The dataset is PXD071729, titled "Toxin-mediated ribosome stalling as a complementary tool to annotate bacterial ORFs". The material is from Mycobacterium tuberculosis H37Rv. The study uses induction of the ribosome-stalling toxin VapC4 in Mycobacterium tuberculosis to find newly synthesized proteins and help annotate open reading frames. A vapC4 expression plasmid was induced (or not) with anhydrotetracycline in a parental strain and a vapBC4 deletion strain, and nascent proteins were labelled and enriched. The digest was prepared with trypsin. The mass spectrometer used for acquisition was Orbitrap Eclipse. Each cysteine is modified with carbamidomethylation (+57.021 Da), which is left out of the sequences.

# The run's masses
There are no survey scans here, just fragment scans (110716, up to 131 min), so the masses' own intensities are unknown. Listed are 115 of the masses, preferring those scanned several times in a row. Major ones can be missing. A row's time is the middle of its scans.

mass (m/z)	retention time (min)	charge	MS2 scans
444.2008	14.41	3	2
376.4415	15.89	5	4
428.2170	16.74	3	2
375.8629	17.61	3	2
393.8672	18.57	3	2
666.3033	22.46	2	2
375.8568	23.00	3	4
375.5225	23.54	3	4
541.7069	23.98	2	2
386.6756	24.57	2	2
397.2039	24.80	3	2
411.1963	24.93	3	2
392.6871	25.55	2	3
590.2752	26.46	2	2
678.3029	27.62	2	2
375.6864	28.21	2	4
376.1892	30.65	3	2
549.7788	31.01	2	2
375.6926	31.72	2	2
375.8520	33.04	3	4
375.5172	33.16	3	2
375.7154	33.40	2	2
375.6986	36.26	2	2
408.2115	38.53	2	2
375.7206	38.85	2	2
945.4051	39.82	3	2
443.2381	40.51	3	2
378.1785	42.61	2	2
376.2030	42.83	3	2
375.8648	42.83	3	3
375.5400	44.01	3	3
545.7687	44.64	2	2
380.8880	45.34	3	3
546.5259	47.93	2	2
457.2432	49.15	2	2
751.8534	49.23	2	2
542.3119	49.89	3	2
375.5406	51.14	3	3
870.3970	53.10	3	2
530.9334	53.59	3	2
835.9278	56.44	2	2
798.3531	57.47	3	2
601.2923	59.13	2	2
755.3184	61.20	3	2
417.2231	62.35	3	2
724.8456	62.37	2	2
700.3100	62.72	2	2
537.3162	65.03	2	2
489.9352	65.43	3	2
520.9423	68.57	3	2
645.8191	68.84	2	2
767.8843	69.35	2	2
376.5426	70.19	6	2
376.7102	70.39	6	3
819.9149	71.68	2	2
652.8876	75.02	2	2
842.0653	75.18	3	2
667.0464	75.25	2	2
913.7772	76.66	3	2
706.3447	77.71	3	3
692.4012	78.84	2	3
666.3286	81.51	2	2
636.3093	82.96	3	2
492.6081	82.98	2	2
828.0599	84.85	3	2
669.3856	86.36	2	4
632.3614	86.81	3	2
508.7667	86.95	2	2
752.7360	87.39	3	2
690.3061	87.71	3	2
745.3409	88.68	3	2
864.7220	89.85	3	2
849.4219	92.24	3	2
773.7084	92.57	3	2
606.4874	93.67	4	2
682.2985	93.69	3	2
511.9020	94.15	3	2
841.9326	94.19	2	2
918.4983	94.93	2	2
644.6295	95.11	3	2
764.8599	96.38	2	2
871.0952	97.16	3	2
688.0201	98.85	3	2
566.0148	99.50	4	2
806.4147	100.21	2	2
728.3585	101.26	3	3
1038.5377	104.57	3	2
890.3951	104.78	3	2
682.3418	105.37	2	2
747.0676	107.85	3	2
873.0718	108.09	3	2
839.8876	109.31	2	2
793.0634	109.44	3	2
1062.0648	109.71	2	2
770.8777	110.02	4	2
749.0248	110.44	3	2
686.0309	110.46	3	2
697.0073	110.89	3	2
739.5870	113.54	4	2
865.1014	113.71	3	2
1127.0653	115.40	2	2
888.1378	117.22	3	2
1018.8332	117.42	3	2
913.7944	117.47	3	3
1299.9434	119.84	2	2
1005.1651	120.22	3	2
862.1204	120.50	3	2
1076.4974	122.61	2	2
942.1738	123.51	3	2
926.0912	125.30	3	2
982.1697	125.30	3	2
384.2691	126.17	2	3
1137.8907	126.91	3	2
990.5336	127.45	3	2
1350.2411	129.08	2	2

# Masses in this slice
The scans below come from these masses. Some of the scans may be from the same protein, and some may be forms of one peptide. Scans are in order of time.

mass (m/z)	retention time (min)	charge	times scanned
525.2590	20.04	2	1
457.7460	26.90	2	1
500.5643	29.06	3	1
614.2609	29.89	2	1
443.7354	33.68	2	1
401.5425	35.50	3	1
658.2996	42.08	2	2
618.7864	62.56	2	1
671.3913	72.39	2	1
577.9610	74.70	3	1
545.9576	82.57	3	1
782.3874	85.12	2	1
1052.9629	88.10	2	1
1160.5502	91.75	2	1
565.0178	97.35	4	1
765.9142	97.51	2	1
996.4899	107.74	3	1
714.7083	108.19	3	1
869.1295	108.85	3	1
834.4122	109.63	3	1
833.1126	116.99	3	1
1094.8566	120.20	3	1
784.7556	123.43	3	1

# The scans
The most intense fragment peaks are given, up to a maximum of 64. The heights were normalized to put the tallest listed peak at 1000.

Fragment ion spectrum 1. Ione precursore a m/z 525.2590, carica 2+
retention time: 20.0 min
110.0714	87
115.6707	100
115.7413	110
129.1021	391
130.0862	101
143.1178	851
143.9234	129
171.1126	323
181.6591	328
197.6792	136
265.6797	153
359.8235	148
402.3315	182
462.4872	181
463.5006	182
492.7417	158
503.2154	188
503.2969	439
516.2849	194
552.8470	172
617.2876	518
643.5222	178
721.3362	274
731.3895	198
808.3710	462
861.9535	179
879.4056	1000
Sequence: no confident match

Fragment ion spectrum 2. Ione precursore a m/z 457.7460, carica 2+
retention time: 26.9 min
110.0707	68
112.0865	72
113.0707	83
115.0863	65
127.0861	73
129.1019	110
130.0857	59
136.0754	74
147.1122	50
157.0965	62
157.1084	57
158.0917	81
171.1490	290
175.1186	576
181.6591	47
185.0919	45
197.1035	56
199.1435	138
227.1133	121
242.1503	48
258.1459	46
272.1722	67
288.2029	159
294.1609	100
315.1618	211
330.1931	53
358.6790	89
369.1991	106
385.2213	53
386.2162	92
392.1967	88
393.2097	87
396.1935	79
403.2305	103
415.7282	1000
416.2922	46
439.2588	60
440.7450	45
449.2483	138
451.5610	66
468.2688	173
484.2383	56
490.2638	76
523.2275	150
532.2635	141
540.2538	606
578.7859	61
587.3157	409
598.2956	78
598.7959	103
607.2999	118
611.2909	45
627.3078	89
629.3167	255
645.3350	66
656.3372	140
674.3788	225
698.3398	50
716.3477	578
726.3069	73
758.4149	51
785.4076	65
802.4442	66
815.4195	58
Sequence: VVSPYGHR
Estimated confidence: 99%
From: Iron-dependent extradiol dioxygenase (hsaC, P9WNW7)
Fragment ions: [(175.12, "y1"), (369.20, "y3"), (532.26, "y4"), (629.32, "y5"), (315.16, "y5++"), (716.35, "y6"), (358.68, "y6++"), (815.42, "y7"), (199.14, "b2"), (157.11, "y1-H2O"), (158.09, "y1-NH3"), (698.34, "y6-H2O"), (171.15, "a2"), (110.07, "imm H"), (112.09, "imm R-NH3"), (136.08, "imm Y")]
Likely co-fragmented peptide: RGPGGDSRPSLDR (3+), giving y3 403.23, y4 490.26, b6 540.25, y5 587.32

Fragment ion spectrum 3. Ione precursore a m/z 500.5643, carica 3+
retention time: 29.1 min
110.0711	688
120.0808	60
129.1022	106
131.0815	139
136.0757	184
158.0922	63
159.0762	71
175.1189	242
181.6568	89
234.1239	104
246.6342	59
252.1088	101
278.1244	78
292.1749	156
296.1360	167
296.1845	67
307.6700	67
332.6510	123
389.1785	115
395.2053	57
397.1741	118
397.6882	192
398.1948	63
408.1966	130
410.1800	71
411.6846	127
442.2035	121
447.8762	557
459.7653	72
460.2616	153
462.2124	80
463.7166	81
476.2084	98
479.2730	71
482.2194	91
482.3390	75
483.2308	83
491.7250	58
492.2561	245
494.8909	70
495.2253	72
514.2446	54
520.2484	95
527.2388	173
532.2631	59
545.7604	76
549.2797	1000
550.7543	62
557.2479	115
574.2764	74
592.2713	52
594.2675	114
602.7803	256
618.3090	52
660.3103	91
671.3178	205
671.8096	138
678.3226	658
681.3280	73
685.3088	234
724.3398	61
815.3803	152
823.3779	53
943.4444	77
Sequence: SAHNFQHEGPGYR
Estimated confidence: 99%
From: Uncharacterised methyltransferase Rv1498c (Rv1498c, P9WLW9) (or a close relative)
Fragment ions: [(175.12, "y1"), (395.21, "y3"), (492.26, "y4"), (246.63, "y4++"), (549.28, "y5"), (678.32, "y6"), (815.38, "y7"), (408.20, "y7++"), (943.44, "y8"), (545.76, "y9++"), (602.78, "y10++"), (671.32, "y11++"), (447.88, "y11+++"), (159.08, "b2"), (296.14, "b3"), (410.18, "b4"), (557.25, "b5"), (685.31, "b6"), (411.68, "b7++"), (476.21, "b8++"), (158.09, "y1-NH3"), (660.31, "y6-H2O"), (463.72, "y8-NH3++"), (594.27, "y10-NH3++"), (278.12, "b3-H2O"), (131.08, "a2"), (494.89, "precursor-NH3+++"), (252.11, "int(HN)"), (527.24, "int(HNFQ)"), (110.07, "imm H"), (120.08, "imm F"), (136.08, "imm Y"), (495.23, "precursor-NH3+++ 13C")]

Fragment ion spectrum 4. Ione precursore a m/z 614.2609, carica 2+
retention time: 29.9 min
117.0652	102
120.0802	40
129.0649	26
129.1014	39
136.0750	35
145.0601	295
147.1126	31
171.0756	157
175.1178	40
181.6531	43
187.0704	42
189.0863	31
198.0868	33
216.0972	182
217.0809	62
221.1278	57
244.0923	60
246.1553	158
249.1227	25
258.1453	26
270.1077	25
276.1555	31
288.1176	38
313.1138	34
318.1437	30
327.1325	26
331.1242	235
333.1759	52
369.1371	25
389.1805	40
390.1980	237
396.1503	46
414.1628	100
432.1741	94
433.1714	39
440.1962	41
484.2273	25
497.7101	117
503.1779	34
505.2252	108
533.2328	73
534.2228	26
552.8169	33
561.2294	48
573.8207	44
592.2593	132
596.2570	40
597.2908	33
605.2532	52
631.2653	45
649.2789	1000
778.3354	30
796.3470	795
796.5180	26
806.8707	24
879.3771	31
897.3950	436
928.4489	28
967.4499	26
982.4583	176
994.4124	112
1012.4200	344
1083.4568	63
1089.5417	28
Sequence: SGADTFGSDGGEK
Estimated confidence: 99%
From: Proteasome subunit beta (prcB, P9WHT9)
Fragment ions: [(147.11, "y1"), (276.16, "y2"), (333.18, "y3"), (390.20, "y4"), (505.23, "y5"), (592.26, "y6"), (649.28, "y7"), (796.35, "y8"), (897.40, "y9"), (1012.42, "y10"), (1083.46, "y11"), (145.06, "b2"), (216.10, "b3"), (331.12, "b4"), (432.17, "b5"), (129.10, "y1-H2O"), (258.15, "y2-H2O"), (288.12, "y6-NH3++"), (631.27, "y7-H2O"), (778.34, "y8-H2O"), (879.38, "y9-H2O"), (440.20, "y9-H2O++"), (994.41, "y10-H2O"), (497.71, "y10-H2O++"), (533.23, "y11-H2O++"), (198.09, "b3-H2O"), (313.11, "b4-H2O"), (414.16, "b5-H2O"), (561.23, "b6-H2O"), (117.07, "a2"), (605.25, "precursor-H2O++"), (129.06, "int(GA)"), (187.07, "int(AD)"), (189.09, "int(DT-CO)"), (217.08, "int(DT)"), (221.13, "int(TF-CO)"), (244.09, "int(GAD)"), (249.12, "int(TF)"), (120.08, "imm F")]

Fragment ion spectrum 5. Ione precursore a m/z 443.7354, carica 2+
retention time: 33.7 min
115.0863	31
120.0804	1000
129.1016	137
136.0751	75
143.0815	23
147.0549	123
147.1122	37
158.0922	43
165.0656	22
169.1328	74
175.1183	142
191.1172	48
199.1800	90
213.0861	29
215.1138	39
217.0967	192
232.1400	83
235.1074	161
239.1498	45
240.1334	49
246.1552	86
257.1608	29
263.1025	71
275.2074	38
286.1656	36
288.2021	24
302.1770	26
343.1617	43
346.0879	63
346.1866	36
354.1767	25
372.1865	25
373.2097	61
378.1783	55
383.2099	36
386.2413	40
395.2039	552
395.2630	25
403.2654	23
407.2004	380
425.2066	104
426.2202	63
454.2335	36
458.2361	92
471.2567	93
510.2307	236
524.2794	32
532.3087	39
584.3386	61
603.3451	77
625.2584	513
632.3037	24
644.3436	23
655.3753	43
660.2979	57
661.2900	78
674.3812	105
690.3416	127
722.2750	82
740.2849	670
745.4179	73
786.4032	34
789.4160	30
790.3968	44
Sequence: ILSDPDAR
Estimated confidence: 75%
From: Possible resolvase (Rv0921, I6WZS4), if the peptide is right
Fragment ions: [(175.12, "y1"), (246.16, "y2"), (458.24, "y4"), (660.30, "y6"), (158.09, "y1-NH3"), (199.18, "a2")]
Likely co-fragmented peptide: KQDVLAAAEQKK (3+), giving y1 147.11, b2 257.16, y2 275.21, b3 372.19, y3 403.27, b4 471.26, y4 532.31, b5 584.34, y5 603.35, b6 655.38, y6 674.38, y7 745.42

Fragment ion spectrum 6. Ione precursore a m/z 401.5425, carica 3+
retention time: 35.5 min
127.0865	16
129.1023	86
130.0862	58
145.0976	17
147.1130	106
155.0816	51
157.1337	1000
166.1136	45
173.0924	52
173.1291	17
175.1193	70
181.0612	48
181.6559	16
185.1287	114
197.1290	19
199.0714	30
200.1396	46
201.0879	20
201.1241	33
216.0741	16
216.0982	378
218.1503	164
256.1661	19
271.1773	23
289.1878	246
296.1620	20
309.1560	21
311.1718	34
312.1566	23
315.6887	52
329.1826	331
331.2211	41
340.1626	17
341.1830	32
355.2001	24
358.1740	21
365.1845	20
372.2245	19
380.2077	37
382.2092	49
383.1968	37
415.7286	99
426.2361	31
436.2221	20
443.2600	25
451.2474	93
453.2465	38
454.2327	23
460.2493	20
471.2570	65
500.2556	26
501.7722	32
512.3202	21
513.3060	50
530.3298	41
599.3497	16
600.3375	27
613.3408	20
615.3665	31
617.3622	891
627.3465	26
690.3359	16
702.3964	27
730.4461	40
Sequence: EATAAELADRR
Estimated confidence: 90%
From: Iron-dependent extradiol dioxygenase (hsaC, P9WNW7)
Fragment ions: [(175.12, "y1"), (331.22, "y2"), (166.11, "y2++"), (315.69, "y5++"), (380.21, "y6++"), (415.73, "y7++"), (451.25, "y8++"), (501.77, "y9++"), (201.09, "b2"), (500.26, "y4-NH3"), (613.34, "y5-NH3"), (173.09, "a2")]
Likely co-fragmented peptide: AISQLAAK (2+), giving y1 147.11, b2 185.13, y2 218.15, y3 289.19, b5 513.31, y5 530.33, y6 617.36, y7 730.45

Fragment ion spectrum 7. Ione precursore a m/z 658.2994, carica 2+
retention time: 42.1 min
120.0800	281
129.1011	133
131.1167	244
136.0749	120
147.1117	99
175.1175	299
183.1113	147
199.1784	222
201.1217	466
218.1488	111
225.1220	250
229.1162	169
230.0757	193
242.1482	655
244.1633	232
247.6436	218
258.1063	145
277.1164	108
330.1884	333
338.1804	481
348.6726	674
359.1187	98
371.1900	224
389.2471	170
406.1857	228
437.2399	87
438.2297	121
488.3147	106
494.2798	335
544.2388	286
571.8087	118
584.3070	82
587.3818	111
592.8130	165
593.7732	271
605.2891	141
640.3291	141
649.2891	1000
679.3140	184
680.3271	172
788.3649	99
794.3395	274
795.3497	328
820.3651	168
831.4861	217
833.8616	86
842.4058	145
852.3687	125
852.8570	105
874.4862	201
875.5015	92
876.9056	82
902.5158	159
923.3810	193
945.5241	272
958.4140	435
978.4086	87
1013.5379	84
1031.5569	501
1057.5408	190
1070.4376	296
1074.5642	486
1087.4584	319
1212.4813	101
Sequence: EVFEDSDRYR
Estimated confidence: 99%
From: Transaldolase (tal, P9WG33)
Fragment ions: [(175.12, "y1"), (338.18, "y2"), (494.28, "y3"), (348.67, "y5++"), (406.19, "y6++"), (544.24, "y8++"), (593.77, "y9++"), (229.12, "b2"), (978.41, "b8"), (679.31, "y5-NH3"), (794.34, "y6-NH3"), (923.38, "y7-NH3"), (1070.44, "y8-NH3"), (201.12, "a2"), (649.29, "precursor-H2O++"), (120.08, "imm F"), (136.07, "imm Y")]

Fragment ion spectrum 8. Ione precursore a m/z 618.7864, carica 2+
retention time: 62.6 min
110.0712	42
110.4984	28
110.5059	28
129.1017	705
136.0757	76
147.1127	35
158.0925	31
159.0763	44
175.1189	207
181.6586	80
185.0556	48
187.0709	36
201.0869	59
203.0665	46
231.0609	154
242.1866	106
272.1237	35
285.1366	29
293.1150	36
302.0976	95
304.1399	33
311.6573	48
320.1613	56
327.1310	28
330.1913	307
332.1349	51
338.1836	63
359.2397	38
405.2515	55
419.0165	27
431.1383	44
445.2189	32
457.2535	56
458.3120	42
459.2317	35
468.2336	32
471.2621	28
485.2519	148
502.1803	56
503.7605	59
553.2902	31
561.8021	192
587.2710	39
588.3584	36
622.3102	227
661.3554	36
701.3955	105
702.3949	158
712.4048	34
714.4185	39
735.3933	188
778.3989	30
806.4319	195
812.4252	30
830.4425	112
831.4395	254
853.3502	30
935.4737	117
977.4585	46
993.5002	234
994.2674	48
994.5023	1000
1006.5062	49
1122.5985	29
Sequence: DDAEALHFYR
Estimated confidence: 99%
From: Iron-dependent extradiol dioxygenase (hsaC, P9WNW7)
Fragment ions: [(175.12, "y1"), (338.18, "y2"), (485.25, "y3"), (622.31, "y4"), (735.39, "y5"), (806.43, "y6"), (935.47, "y7"), (468.23, "y7++"), (1006.51, "y8"), (503.76, "y8++"), (231.06, "b2"), (302.10, "b3"), (431.14, "b4"), (502.18, "b5"), (158.09, "y1-NH3"), (459.23, "y7-H2O++"), (203.07, "a2"), (272.12, "int(AEA)"), (110.07, "imm H"), (136.08, "imm Y")]

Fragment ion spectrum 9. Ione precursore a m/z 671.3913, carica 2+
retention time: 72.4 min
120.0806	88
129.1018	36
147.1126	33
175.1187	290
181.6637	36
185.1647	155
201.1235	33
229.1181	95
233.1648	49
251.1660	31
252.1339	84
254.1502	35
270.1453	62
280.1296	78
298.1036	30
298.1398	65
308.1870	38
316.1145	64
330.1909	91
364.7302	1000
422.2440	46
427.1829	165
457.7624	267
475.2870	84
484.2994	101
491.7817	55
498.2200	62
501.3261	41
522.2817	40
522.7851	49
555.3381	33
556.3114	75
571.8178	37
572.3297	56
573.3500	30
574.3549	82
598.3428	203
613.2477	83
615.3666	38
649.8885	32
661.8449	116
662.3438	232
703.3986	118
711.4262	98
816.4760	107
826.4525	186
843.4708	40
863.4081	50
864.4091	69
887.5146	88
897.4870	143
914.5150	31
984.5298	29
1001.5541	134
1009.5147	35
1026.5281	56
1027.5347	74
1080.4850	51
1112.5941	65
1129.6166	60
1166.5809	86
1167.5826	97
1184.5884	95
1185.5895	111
Sequence: VIQNALEVSQLK
Estimated confidence: 99%
From: Uncharacterized protein Rv0487 (Rv0487, P9WKU9)
Fragment ions: [(147.11, "y1"), (475.29, "y4"), (574.35, "y5"), (703.40, "y6"), (816.48, "y7"), (887.51, "y8"), (1001.55, "y9"), (1129.62, "y10"), (129.10, "y1-H2O"), (984.53, "y9-NH3"), (1112.59, "y10-NH3"), (556.31, "y10-H2O++"), (185.16, "a2")]

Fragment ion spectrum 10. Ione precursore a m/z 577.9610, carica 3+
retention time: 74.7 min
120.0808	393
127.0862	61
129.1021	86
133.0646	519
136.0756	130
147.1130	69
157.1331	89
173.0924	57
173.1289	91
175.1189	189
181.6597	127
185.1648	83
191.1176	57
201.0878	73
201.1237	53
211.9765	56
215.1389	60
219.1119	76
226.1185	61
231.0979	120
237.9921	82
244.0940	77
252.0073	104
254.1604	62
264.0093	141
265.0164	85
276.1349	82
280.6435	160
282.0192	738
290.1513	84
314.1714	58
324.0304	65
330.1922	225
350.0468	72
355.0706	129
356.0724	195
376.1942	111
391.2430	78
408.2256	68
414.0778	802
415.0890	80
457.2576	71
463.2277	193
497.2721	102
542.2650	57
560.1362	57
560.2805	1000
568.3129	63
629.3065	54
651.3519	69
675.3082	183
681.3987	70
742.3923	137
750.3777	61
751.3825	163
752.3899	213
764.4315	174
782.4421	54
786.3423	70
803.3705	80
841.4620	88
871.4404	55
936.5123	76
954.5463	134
Sequence: APGATVALTFQDPSGGSR
Estimated confidence: 99%
From: Serine protease PepD (pepD, O53896)
Fragment ions: [(175.12, "y1"), (376.19, "y4"), (463.23, "y5"), (560.28, "y6"), (280.64, "y6++"), (675.31, "y7"), (803.37, "y8"), (226.12, "b3"), (497.27, "b6"), (568.31, "b7"), (681.40, "b8"), (782.44, "b9"), (542.27, "y6-H2O"), (786.34, "y8-NH3"), (764.43, "b9-H2O"), (120.08, "imm F")]

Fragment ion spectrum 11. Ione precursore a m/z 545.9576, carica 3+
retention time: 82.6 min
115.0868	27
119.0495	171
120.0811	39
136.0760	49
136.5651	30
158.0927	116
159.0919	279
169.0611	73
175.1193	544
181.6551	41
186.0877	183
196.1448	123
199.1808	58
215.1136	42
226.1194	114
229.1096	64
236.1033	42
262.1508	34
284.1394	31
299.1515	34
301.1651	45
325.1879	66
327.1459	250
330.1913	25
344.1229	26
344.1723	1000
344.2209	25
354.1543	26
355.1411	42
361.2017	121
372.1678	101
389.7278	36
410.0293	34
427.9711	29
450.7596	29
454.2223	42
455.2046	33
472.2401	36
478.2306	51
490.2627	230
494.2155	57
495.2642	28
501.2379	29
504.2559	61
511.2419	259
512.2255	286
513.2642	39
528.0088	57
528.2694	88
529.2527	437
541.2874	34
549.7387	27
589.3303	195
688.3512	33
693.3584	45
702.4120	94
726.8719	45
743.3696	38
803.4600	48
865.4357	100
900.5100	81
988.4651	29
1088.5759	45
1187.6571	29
Sequence: unidentified

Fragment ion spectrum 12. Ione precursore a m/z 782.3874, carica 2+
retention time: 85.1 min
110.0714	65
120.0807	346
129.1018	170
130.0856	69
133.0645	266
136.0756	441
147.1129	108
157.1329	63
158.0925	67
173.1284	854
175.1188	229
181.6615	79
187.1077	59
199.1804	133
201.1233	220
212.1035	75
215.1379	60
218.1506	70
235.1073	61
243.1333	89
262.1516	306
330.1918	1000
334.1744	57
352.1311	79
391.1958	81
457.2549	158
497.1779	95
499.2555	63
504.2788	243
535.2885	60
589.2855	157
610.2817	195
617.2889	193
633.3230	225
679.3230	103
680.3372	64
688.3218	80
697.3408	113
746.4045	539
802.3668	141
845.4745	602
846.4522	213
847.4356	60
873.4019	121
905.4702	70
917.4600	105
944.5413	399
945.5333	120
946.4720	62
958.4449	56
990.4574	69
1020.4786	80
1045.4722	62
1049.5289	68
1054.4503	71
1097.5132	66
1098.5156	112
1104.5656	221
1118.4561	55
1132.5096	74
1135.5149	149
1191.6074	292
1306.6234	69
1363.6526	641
Sequence: TVGDSCVVLELESR
Estimated confidence: 99%
From: Uncharacterized protein (Rv0108c, O53630)
Fragment ions: [(175.12, "y1"), (262.15, "y2"), (391.20, "y3"), (504.28, "y4"), (633.32, "y5"), (746.40, "y6"), (845.47, "y7"), (944.54, "y8"), (1104.57, "y9"), (1191.61, "y10"), (1306.62, "y11"), (1363.65, "y12"), (201.12, "b2"), (158.09, "y1-NH3"), (173.13, "a2"), (215.14, "int(LE-CO)"), (243.13, "int(LE)")]

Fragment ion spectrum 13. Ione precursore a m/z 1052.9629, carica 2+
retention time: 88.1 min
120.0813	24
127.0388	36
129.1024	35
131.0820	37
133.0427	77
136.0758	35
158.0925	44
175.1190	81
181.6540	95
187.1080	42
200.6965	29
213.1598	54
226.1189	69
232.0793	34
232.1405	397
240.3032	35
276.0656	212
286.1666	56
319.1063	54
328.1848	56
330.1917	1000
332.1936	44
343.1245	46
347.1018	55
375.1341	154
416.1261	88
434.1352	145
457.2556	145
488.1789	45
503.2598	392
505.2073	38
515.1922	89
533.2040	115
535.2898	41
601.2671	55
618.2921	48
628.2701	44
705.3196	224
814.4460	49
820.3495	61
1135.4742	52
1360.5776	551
Sequence: SACDVLVPQWEDSDGVDGR
Estimated confidence: 99%
From: Transaldolase (tal, P9WG33)
Fragment ions: [(175.12, "y1"), (232.14, "y2"), (503.26, "y5"), (618.29, "y6"), (705.32, "y7"), (820.35, "y8"), (1135.47, "y10"), (1360.58, "y12"), (319.11, "b3"), (434.14, "b4"), (533.20, "b5"), (158.09, "y1-NH3"), (601.27, "y6-NH3"), (416.13, "b4-H2O"), (515.19, "b5-H2O"), (628.27, "b6-H2O"), (131.08, "a2"), (505.21, "a5"), (213.16, "int(VL)"), (226.12, "int(PQ)"), (276.07, "int(CD)"), (328.18, "int(DVL)"), (347.10, "int(ACD)"), (375.13, "int(CDV)"), (133.04, "imm C(cam)")]

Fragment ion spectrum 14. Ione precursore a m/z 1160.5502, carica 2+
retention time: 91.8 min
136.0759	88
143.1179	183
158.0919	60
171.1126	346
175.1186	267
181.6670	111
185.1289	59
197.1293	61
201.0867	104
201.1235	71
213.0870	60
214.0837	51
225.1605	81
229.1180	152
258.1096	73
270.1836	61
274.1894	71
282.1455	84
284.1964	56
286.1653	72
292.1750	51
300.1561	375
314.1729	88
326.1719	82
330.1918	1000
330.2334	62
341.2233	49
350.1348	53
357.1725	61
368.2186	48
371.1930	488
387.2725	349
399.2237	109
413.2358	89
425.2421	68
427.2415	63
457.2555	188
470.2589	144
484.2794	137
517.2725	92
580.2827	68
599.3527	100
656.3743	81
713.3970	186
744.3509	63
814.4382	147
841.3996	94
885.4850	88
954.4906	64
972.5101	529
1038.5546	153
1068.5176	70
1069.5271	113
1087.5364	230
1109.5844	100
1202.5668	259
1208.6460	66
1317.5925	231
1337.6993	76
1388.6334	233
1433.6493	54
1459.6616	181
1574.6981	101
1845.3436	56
Sequence: VAVEALYDAADDDSATGGPDLVR
Estimated confidence: 99%
From: Proteasome subunit beta (prcB, P9WHT9)
Fragment ions: [(175.12, "y1"), (274.19, "y2"), (387.27, "y3"), (599.35, "y5"), (656.37, "y6"), (713.40, "y7"), (814.44, "y8"), (885.49, "y9"), (972.51, "y10"), (1087.54, "y11"), (1202.57, "y12"), (1317.59, "y13"), (1388.63, "y14"), (1459.66, "y15"), (1574.70, "y16"), (171.11, "b2"), (270.18, "b3"), (399.22, "b4"), (470.26, "b5"), (158.09, "y1-NH3"), (954.49, "y10-H2O"), (1069.53, "y11-H2O"), (143.12, "a2"), (185.13, "int(AL)"), (201.09, "int(EA)"), (201.12, "int(VE-CO)"), (213.09, "int(PD)"), (229.12, "int(VE)"), (258.11, "int(DAA)"), (282.15, "int(AVE-H2O)"), (300.16, "int(AVE)"), (314.17, "int(EAL)"), (326.17, "int(PDL)"), (350.13, "int(YDA)"), (371.19, "int(AVEA)"), (425.24, "int(PDLV)"), (136.08, "imm Y")]

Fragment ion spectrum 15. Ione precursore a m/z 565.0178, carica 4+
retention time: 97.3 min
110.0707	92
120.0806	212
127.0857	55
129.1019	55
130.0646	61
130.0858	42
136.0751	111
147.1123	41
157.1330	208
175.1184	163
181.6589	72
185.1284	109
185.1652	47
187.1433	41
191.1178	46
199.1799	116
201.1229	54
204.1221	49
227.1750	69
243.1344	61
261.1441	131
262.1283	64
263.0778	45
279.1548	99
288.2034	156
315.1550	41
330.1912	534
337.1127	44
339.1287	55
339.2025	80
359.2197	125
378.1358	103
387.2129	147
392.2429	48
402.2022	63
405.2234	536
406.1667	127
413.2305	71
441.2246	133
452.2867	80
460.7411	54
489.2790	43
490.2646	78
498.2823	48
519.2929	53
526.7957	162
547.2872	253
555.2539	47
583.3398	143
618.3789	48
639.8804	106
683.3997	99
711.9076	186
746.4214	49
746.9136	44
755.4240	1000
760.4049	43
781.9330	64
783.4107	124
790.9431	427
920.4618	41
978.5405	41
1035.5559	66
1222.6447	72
Sequence: FADPSGNCLEVFHGTALEHR
Estimated confidence: 60%
From: Iron-dependent extradiol dioxygenase (hsaC, P9WNW7), if the peptide is right
Fragment ions: [(175.12, "y1"), (441.22, "y3"), (783.41, "y7"), (920.46, "y8"), (460.74, "y8++"), (191.12, "a2"), (110.07, "imm H"), (120.08, "imm F")]

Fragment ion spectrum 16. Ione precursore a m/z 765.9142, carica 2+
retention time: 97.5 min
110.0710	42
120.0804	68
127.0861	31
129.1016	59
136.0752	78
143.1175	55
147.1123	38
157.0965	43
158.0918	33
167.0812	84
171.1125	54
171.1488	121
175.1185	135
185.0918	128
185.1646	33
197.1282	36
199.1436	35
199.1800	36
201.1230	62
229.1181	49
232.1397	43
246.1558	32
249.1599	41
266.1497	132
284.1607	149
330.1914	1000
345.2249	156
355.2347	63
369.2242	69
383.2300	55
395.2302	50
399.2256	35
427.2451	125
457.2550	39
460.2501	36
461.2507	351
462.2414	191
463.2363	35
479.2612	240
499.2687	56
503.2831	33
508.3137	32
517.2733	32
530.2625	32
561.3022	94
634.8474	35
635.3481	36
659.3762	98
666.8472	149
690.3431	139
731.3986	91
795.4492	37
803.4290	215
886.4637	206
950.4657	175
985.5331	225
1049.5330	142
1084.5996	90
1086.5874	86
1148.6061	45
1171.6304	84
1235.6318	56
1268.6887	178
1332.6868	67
Sequence: VVPSVVM[Oxidation]LETDLGR
Estimated confidence: 99%
From: Serine protease PepD (pepD, O53896)
Fragment ions: [(175.12, "y1"), (232.14, "y2"), (345.22, "y3"), (460.25, "y4"), (561.30, "y5"), (690.34, "y6"), (803.43, "y7"), (950.47, "y8"), (1049.53, "y9"), (1148.61, "y10"), (1235.63, "y11"), (1332.69, "y12"), (666.85, "y12++"), (199.14, "b2"), (383.23, "b4"), (158.09, "y1-NH3"), (886.46, "y8-CH4SO"), (985.53, "y9-CH4SO"), (1084.60, "y10-CH4SO"), (1171.63, "y11-CH4SO"), (1268.69, "y12-CH4SO"), (634.85, "y12-CH4SO++"), (171.15, "a2"), (355.23, "a4"), (266.15, "int(VPS-H2O)"), (284.16, "int(VPS)"), (530.26, "int(PSVVM[Oxidation])"), (635.35, "y12-CH4SO++ 13C")]

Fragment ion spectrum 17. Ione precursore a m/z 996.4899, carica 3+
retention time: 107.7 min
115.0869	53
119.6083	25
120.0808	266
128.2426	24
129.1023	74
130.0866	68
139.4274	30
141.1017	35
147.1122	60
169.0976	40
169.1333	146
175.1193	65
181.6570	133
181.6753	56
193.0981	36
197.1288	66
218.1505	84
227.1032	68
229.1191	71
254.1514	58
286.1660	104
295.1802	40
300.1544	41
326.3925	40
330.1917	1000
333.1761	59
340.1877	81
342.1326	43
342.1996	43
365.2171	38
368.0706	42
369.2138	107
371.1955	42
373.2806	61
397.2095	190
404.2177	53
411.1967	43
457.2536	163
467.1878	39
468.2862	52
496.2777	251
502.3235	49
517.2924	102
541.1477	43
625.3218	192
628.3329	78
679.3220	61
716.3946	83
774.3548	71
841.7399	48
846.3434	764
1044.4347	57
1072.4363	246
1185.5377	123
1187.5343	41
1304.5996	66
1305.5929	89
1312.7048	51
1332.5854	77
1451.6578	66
Sequence: AVCRDEDPELFFPVGNSGPALAQIADAK
Estimated confidence: 90%
From: Transcriptional regulator WhiB1 (whiB1, P9WF43)
Fragment ions: [(147.11, "y1"), (218.15, "y2"), (333.18, "y3"), (404.22, "y4"), (517.29, "y5"), (716.39, "y7"), (628.33, "y13++"), (1312.70, "y14"), (846.34, "b7"), (1072.44, "b9"), (1185.54, "b10"), (1332.59, "b11"), (129.10, "y1-H2O"), (130.09, "y1-NH3"), (1304.60, "a11"), (254.15, "int(PVG)"), (300.15, "int(IAD)"), (340.19, "int(PEL)"), (342.13, "int(EDP)"), (371.20, "int(IADA)"), (120.08, "imm F"), (1305.59, "a11 13C")]

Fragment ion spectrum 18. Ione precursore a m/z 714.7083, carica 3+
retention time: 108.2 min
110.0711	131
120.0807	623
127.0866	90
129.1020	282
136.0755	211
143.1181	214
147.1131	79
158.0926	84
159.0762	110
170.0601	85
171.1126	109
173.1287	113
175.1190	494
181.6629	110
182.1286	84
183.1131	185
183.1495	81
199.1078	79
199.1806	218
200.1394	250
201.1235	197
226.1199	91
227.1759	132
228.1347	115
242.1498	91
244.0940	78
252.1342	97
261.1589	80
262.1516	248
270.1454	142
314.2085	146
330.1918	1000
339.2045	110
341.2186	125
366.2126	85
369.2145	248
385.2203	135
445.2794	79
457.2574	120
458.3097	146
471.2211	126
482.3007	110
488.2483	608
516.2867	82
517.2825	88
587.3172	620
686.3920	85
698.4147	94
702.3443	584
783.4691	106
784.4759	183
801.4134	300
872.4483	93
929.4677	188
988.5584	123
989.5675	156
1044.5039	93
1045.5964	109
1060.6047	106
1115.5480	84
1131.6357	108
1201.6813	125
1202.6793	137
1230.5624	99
Sequence: GIFPTAVIIDADGAVDVPESR
Estimated confidence: 99%
From: Proteasome subunit beta (prcB, P9WHT9)
Fragment ions: [(175.12, "y1"), (262.15, "y2"), (488.25, "y4"), (702.34, "y6"), (801.41, "y7"), (872.45, "y8"), (929.47, "y9"), (1044.50, "y10"), (1115.55, "y11"), (1230.56, "y12"), (171.11, "b2"), (516.29, "b5"), (587.32, "b6"), (686.39, "b7"), (158.09, "y1-NH3"), (471.22, "y4-NH3"), (143.12, "a2"), (199.11, "int(PT)"), (199.18, "int(II-CO)"), (227.18, "int(II)"), (228.13, "int(GAV)"), (244.09, "int(ADG)"), (252.13, "int(PTA-H2O)"), (261.16, "int(IF)"), (270.15, "int(PTA)"), (369.21, "int(PTAV)"), (482.30, "int(PTAVI)"), (120.08, "imm F")]

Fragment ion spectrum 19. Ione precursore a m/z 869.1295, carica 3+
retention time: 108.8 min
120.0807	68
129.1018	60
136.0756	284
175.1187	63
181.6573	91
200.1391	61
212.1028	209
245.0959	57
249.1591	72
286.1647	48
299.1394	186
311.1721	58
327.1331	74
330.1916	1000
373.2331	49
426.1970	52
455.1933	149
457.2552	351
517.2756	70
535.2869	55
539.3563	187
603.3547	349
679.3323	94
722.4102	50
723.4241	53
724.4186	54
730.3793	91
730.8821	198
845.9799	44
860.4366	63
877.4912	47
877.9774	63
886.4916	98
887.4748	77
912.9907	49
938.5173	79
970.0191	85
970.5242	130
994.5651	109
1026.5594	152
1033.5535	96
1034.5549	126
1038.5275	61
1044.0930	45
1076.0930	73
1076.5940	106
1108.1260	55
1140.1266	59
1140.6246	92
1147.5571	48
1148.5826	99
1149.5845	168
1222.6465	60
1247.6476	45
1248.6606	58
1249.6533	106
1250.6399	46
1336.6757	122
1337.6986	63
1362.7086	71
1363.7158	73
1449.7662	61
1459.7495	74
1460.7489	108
Sequence: YYQVLNALVDRPEALAADPM[Oxidation]LVK
Estimated confidence: 90%
From: DUF3263 domain-containing protein (Rv0430, P96276)
Fragment ions: [(603.35, "y5"), (877.49, "y16++"), (912.99, "y17++"), (970.02, "y18++"), (1026.56, "y19++"), (1076.09, "y20++"), (1140.13, "y21++"), (327.13, "b2"), (455.19, "b3"), (129.10, "y1-H2O"), (539.36, "y5-CH4SO"), (994.57, "y19-CH4SO++"), (1044.09, "y20-CH4SO++"), (1108.13, "y21-CH4SO++"), (299.14, "a2"), (136.08, "imm Y"), (970.52, "y18++ 13C"), (1076.59, "y20++ 13C"), (1140.62, "y21++ 13C")]

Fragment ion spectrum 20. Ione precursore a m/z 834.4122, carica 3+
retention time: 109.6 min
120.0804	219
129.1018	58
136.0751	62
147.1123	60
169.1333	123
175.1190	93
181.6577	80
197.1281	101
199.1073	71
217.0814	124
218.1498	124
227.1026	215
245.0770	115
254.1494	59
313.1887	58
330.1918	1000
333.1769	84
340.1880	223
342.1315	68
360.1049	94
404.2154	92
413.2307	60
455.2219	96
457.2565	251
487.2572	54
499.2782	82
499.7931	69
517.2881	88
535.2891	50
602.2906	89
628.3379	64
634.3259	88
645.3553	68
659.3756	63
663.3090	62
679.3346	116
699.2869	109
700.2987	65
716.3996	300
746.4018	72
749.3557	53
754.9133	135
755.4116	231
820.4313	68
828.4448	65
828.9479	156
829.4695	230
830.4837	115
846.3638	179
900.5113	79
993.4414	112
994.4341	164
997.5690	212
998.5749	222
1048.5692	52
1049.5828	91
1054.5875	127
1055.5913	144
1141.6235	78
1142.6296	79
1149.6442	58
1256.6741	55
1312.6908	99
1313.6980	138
Compared with scan 17, the neutral mass is about 486.23 Da lighter. The peaks in common include scan 17's y1, y2, y3, y4, y5, y7, y13++ and y14. Moved by the same mass: scan 17's b7 to 360.10 (b3 here), b11 to 846.36 (b7 here).
Sequence: DEDPELFFPVGNSGPALAQIADAK
Estimated confidence: 99%
From: Transcriptional regulator WhiB1 (whiB1, P9WF43)
Fragment ions: [(147.11, "y1"), (218.15, "y2"), (333.18, "y3"), (404.22, "y4"), (517.29, "y5"), (645.36, "y6"), (716.40, "y7"), (829.47, "y8"), (900.51, "y9"), (997.57, "y10"), (499.28, "y10++"), (1054.59, "y11"), (1141.62, "y12"), (628.34, "y13++"), (1312.69, "y14"), (754.91, "y16++"), (828.44, "y17++"), (245.08, "b2"), (360.10, "b3"), (699.29, "b6"), (846.36, "b7"), (129.10, "y1-H2O"), (746.40, "y16-NH3++"), (217.08, "a2"), (254.15, "int(PVG)"), (313.19, "int(LAQ)"), (340.19, "int(PEL)"), (342.13, "int(EDP)"), (455.22, "int(PVGNS)"), (487.26, "int(PELF)"), (634.33, "int(PELFF)"), (120.08, "imm F"), (755.41, "y16++ 13C"), (998.57, "y10 13C"), (1055.59, "y11 13C"), (1142.63, "y12 13C"), (1313.70, "y14 13C")]

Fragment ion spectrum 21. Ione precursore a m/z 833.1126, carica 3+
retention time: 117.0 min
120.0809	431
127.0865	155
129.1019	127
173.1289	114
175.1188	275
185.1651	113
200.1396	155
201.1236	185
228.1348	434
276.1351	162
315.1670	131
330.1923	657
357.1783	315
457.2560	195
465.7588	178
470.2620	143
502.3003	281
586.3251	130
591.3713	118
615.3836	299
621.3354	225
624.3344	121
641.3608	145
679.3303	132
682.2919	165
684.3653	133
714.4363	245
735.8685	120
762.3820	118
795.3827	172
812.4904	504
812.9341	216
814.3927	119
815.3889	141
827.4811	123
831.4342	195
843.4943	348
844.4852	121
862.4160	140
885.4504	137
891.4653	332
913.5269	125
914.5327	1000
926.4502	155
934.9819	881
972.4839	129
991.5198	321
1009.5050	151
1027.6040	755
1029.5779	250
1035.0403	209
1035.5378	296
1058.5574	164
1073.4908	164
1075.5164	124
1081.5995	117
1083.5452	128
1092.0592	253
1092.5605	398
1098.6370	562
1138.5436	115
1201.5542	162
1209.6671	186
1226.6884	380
Sequence: LSINSLSGTPAVDLSSFTDFLRR at M+1
Estimated confidence: 90%
From: Proteasome subunit beta (prcB, P9WHT9)
Fragment ions: [(175.12, "y1"), (591.37, "y4"), (621.34, "y10++"), (891.47, "y16++"), (934.98, "y17++"), (991.52, "y18++"), (1035.04, "y19++"), (1092.06, "y20++"), (201.12, "b2"), (1083.55, "y20-NH3++"), (173.13, "a2"), (315.17, "int(SIN)"), (120.08, "imm F"), (1035.54, "y19++ 13C"), (1092.56, "y20++ 13C")]

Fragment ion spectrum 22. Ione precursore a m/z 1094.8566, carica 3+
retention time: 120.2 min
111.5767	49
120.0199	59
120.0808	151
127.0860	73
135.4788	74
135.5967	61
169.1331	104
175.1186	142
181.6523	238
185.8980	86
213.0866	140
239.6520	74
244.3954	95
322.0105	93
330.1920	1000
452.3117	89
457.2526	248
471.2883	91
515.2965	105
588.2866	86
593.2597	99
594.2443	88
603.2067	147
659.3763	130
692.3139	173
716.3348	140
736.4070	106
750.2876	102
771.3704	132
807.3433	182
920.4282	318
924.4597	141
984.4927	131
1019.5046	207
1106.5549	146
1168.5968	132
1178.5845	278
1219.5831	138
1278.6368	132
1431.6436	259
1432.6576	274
Sequence: EVGAEFVGYLVDLCGLQPDEAVLDVGCGSGR at M+1
Estimated confidence: 60%
From: Uncharacterised methyltransferase Rv1498c (Rv1498c, P9WLW9) (or a close relative), if the peptide is right
Fragment ions: [(175.12, "y1"), (692.31, "y7"), (807.34, "y8"), (920.43, "y9"), (1019.50, "y10"), (1219.58, "y12"), (1431.64, "y14"), (716.33, "y14++"), (771.37, "b8-H2O"), (120.08, "imm F"), (1432.66, "y14 13C")]

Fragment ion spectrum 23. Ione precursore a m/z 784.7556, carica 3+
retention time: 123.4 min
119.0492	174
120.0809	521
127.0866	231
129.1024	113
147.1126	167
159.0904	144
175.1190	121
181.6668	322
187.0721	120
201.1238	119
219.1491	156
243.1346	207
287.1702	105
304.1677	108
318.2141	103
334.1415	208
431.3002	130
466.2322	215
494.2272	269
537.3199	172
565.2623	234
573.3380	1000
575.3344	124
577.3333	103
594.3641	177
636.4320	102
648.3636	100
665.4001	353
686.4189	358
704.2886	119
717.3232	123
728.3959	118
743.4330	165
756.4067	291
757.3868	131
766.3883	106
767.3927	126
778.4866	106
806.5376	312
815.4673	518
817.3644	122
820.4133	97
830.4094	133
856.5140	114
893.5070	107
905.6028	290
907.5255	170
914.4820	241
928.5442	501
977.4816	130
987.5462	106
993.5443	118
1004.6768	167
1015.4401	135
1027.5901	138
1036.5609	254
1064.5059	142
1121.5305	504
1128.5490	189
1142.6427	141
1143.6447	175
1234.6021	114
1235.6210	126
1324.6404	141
Sequence: unidentified

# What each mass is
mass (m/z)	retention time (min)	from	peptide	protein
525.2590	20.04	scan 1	no label	-
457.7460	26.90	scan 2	VVSPYGHR	hsaC
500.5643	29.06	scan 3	SAHNFQHEGPGYR	Rv1498c (or a close relative)
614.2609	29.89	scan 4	SGADTFGSDGGEK	prcB
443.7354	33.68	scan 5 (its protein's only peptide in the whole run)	ILSDPDAR (uncertain)	Possible resolvase (I6WZS4), if the peptide is right (rests on one peptide)
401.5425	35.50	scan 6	EATAAELADRR	hsaC
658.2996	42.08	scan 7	EVFEDSDRYR	tal
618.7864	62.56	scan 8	DDAEALHFYR	hsaC
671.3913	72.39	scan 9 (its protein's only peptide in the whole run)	VIQNALEVSQLK	Rv0487 (rests on one peptide)
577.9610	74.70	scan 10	APGATVALTFQDPSGGSR	pepD
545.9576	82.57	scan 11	no label	-
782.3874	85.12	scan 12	TVGDSCVVLELESR	Uncharacterized protein (O53630)
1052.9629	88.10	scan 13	SACDVLVPQWEDSDGVDGR	tal
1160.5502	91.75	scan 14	VAVEALYDAADDDSATGGPDLVR	prcB
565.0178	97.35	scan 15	FADPSGNCLEVFHGTALEHR (uncertain)	hsaC, if the peptide is right
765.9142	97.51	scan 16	VVPSVVM[Oxidation]LETDLGR	pepD
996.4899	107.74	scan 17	AVCRDEDPELFFPVGNSGPALAQIADAK	whiB1
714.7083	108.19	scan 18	GIFPTAVIIDADGAVDVPESR	prcB
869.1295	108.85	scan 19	YYQVLNALVDRPEALAADPM[Oxidation]LVK	DUF3263 domain-containing protein (P96276)
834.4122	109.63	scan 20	DEDPELFFPVGNSGPALAQIADAK	whiB1
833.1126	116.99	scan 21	LSINSLSGTPAVDLSSFTDFLRR at M+1	prcB
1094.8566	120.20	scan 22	EVGAEFVGYLVDLCGLQPDEAVLDVGCGSGR at M+1 (uncertain)	Rv1498c (or a close relative), if the peptide is right
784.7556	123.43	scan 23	no label	-

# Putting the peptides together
- Scans 2, 6 and 8: 3 peptides of Iron-dependent extradiol dioxygenase (hsaC, P9WNW7). These scans cover residues 90-100, 128-135 and 152-161 of its 300 residues. Scan 15 may belong here too.
- Scans 4, 14, 18 and 21: 4 peptides of Proteasome subunit beta (prcB, P9WHT9). These scans cover residues 9-31, 223-266 and 279-291 of its 291 residues.
- Scans 7 and 13: 2 peptides of Transaldolase (tal, P9WG33). These scans cover residues 90-108 and 247-256 of its 373 residues.
- Scans 10 and 16: 2 peptides of Serine protease PepD (pepD, O53896). These scans cover residues 163-176 and 436-453 of its 464 residues.
- Scans 17 and 20: 2 peptides of Transcriptional regulator WhiB1 (whiB1, P9WF43). These scans cover residues 7-34 of its 84 residues.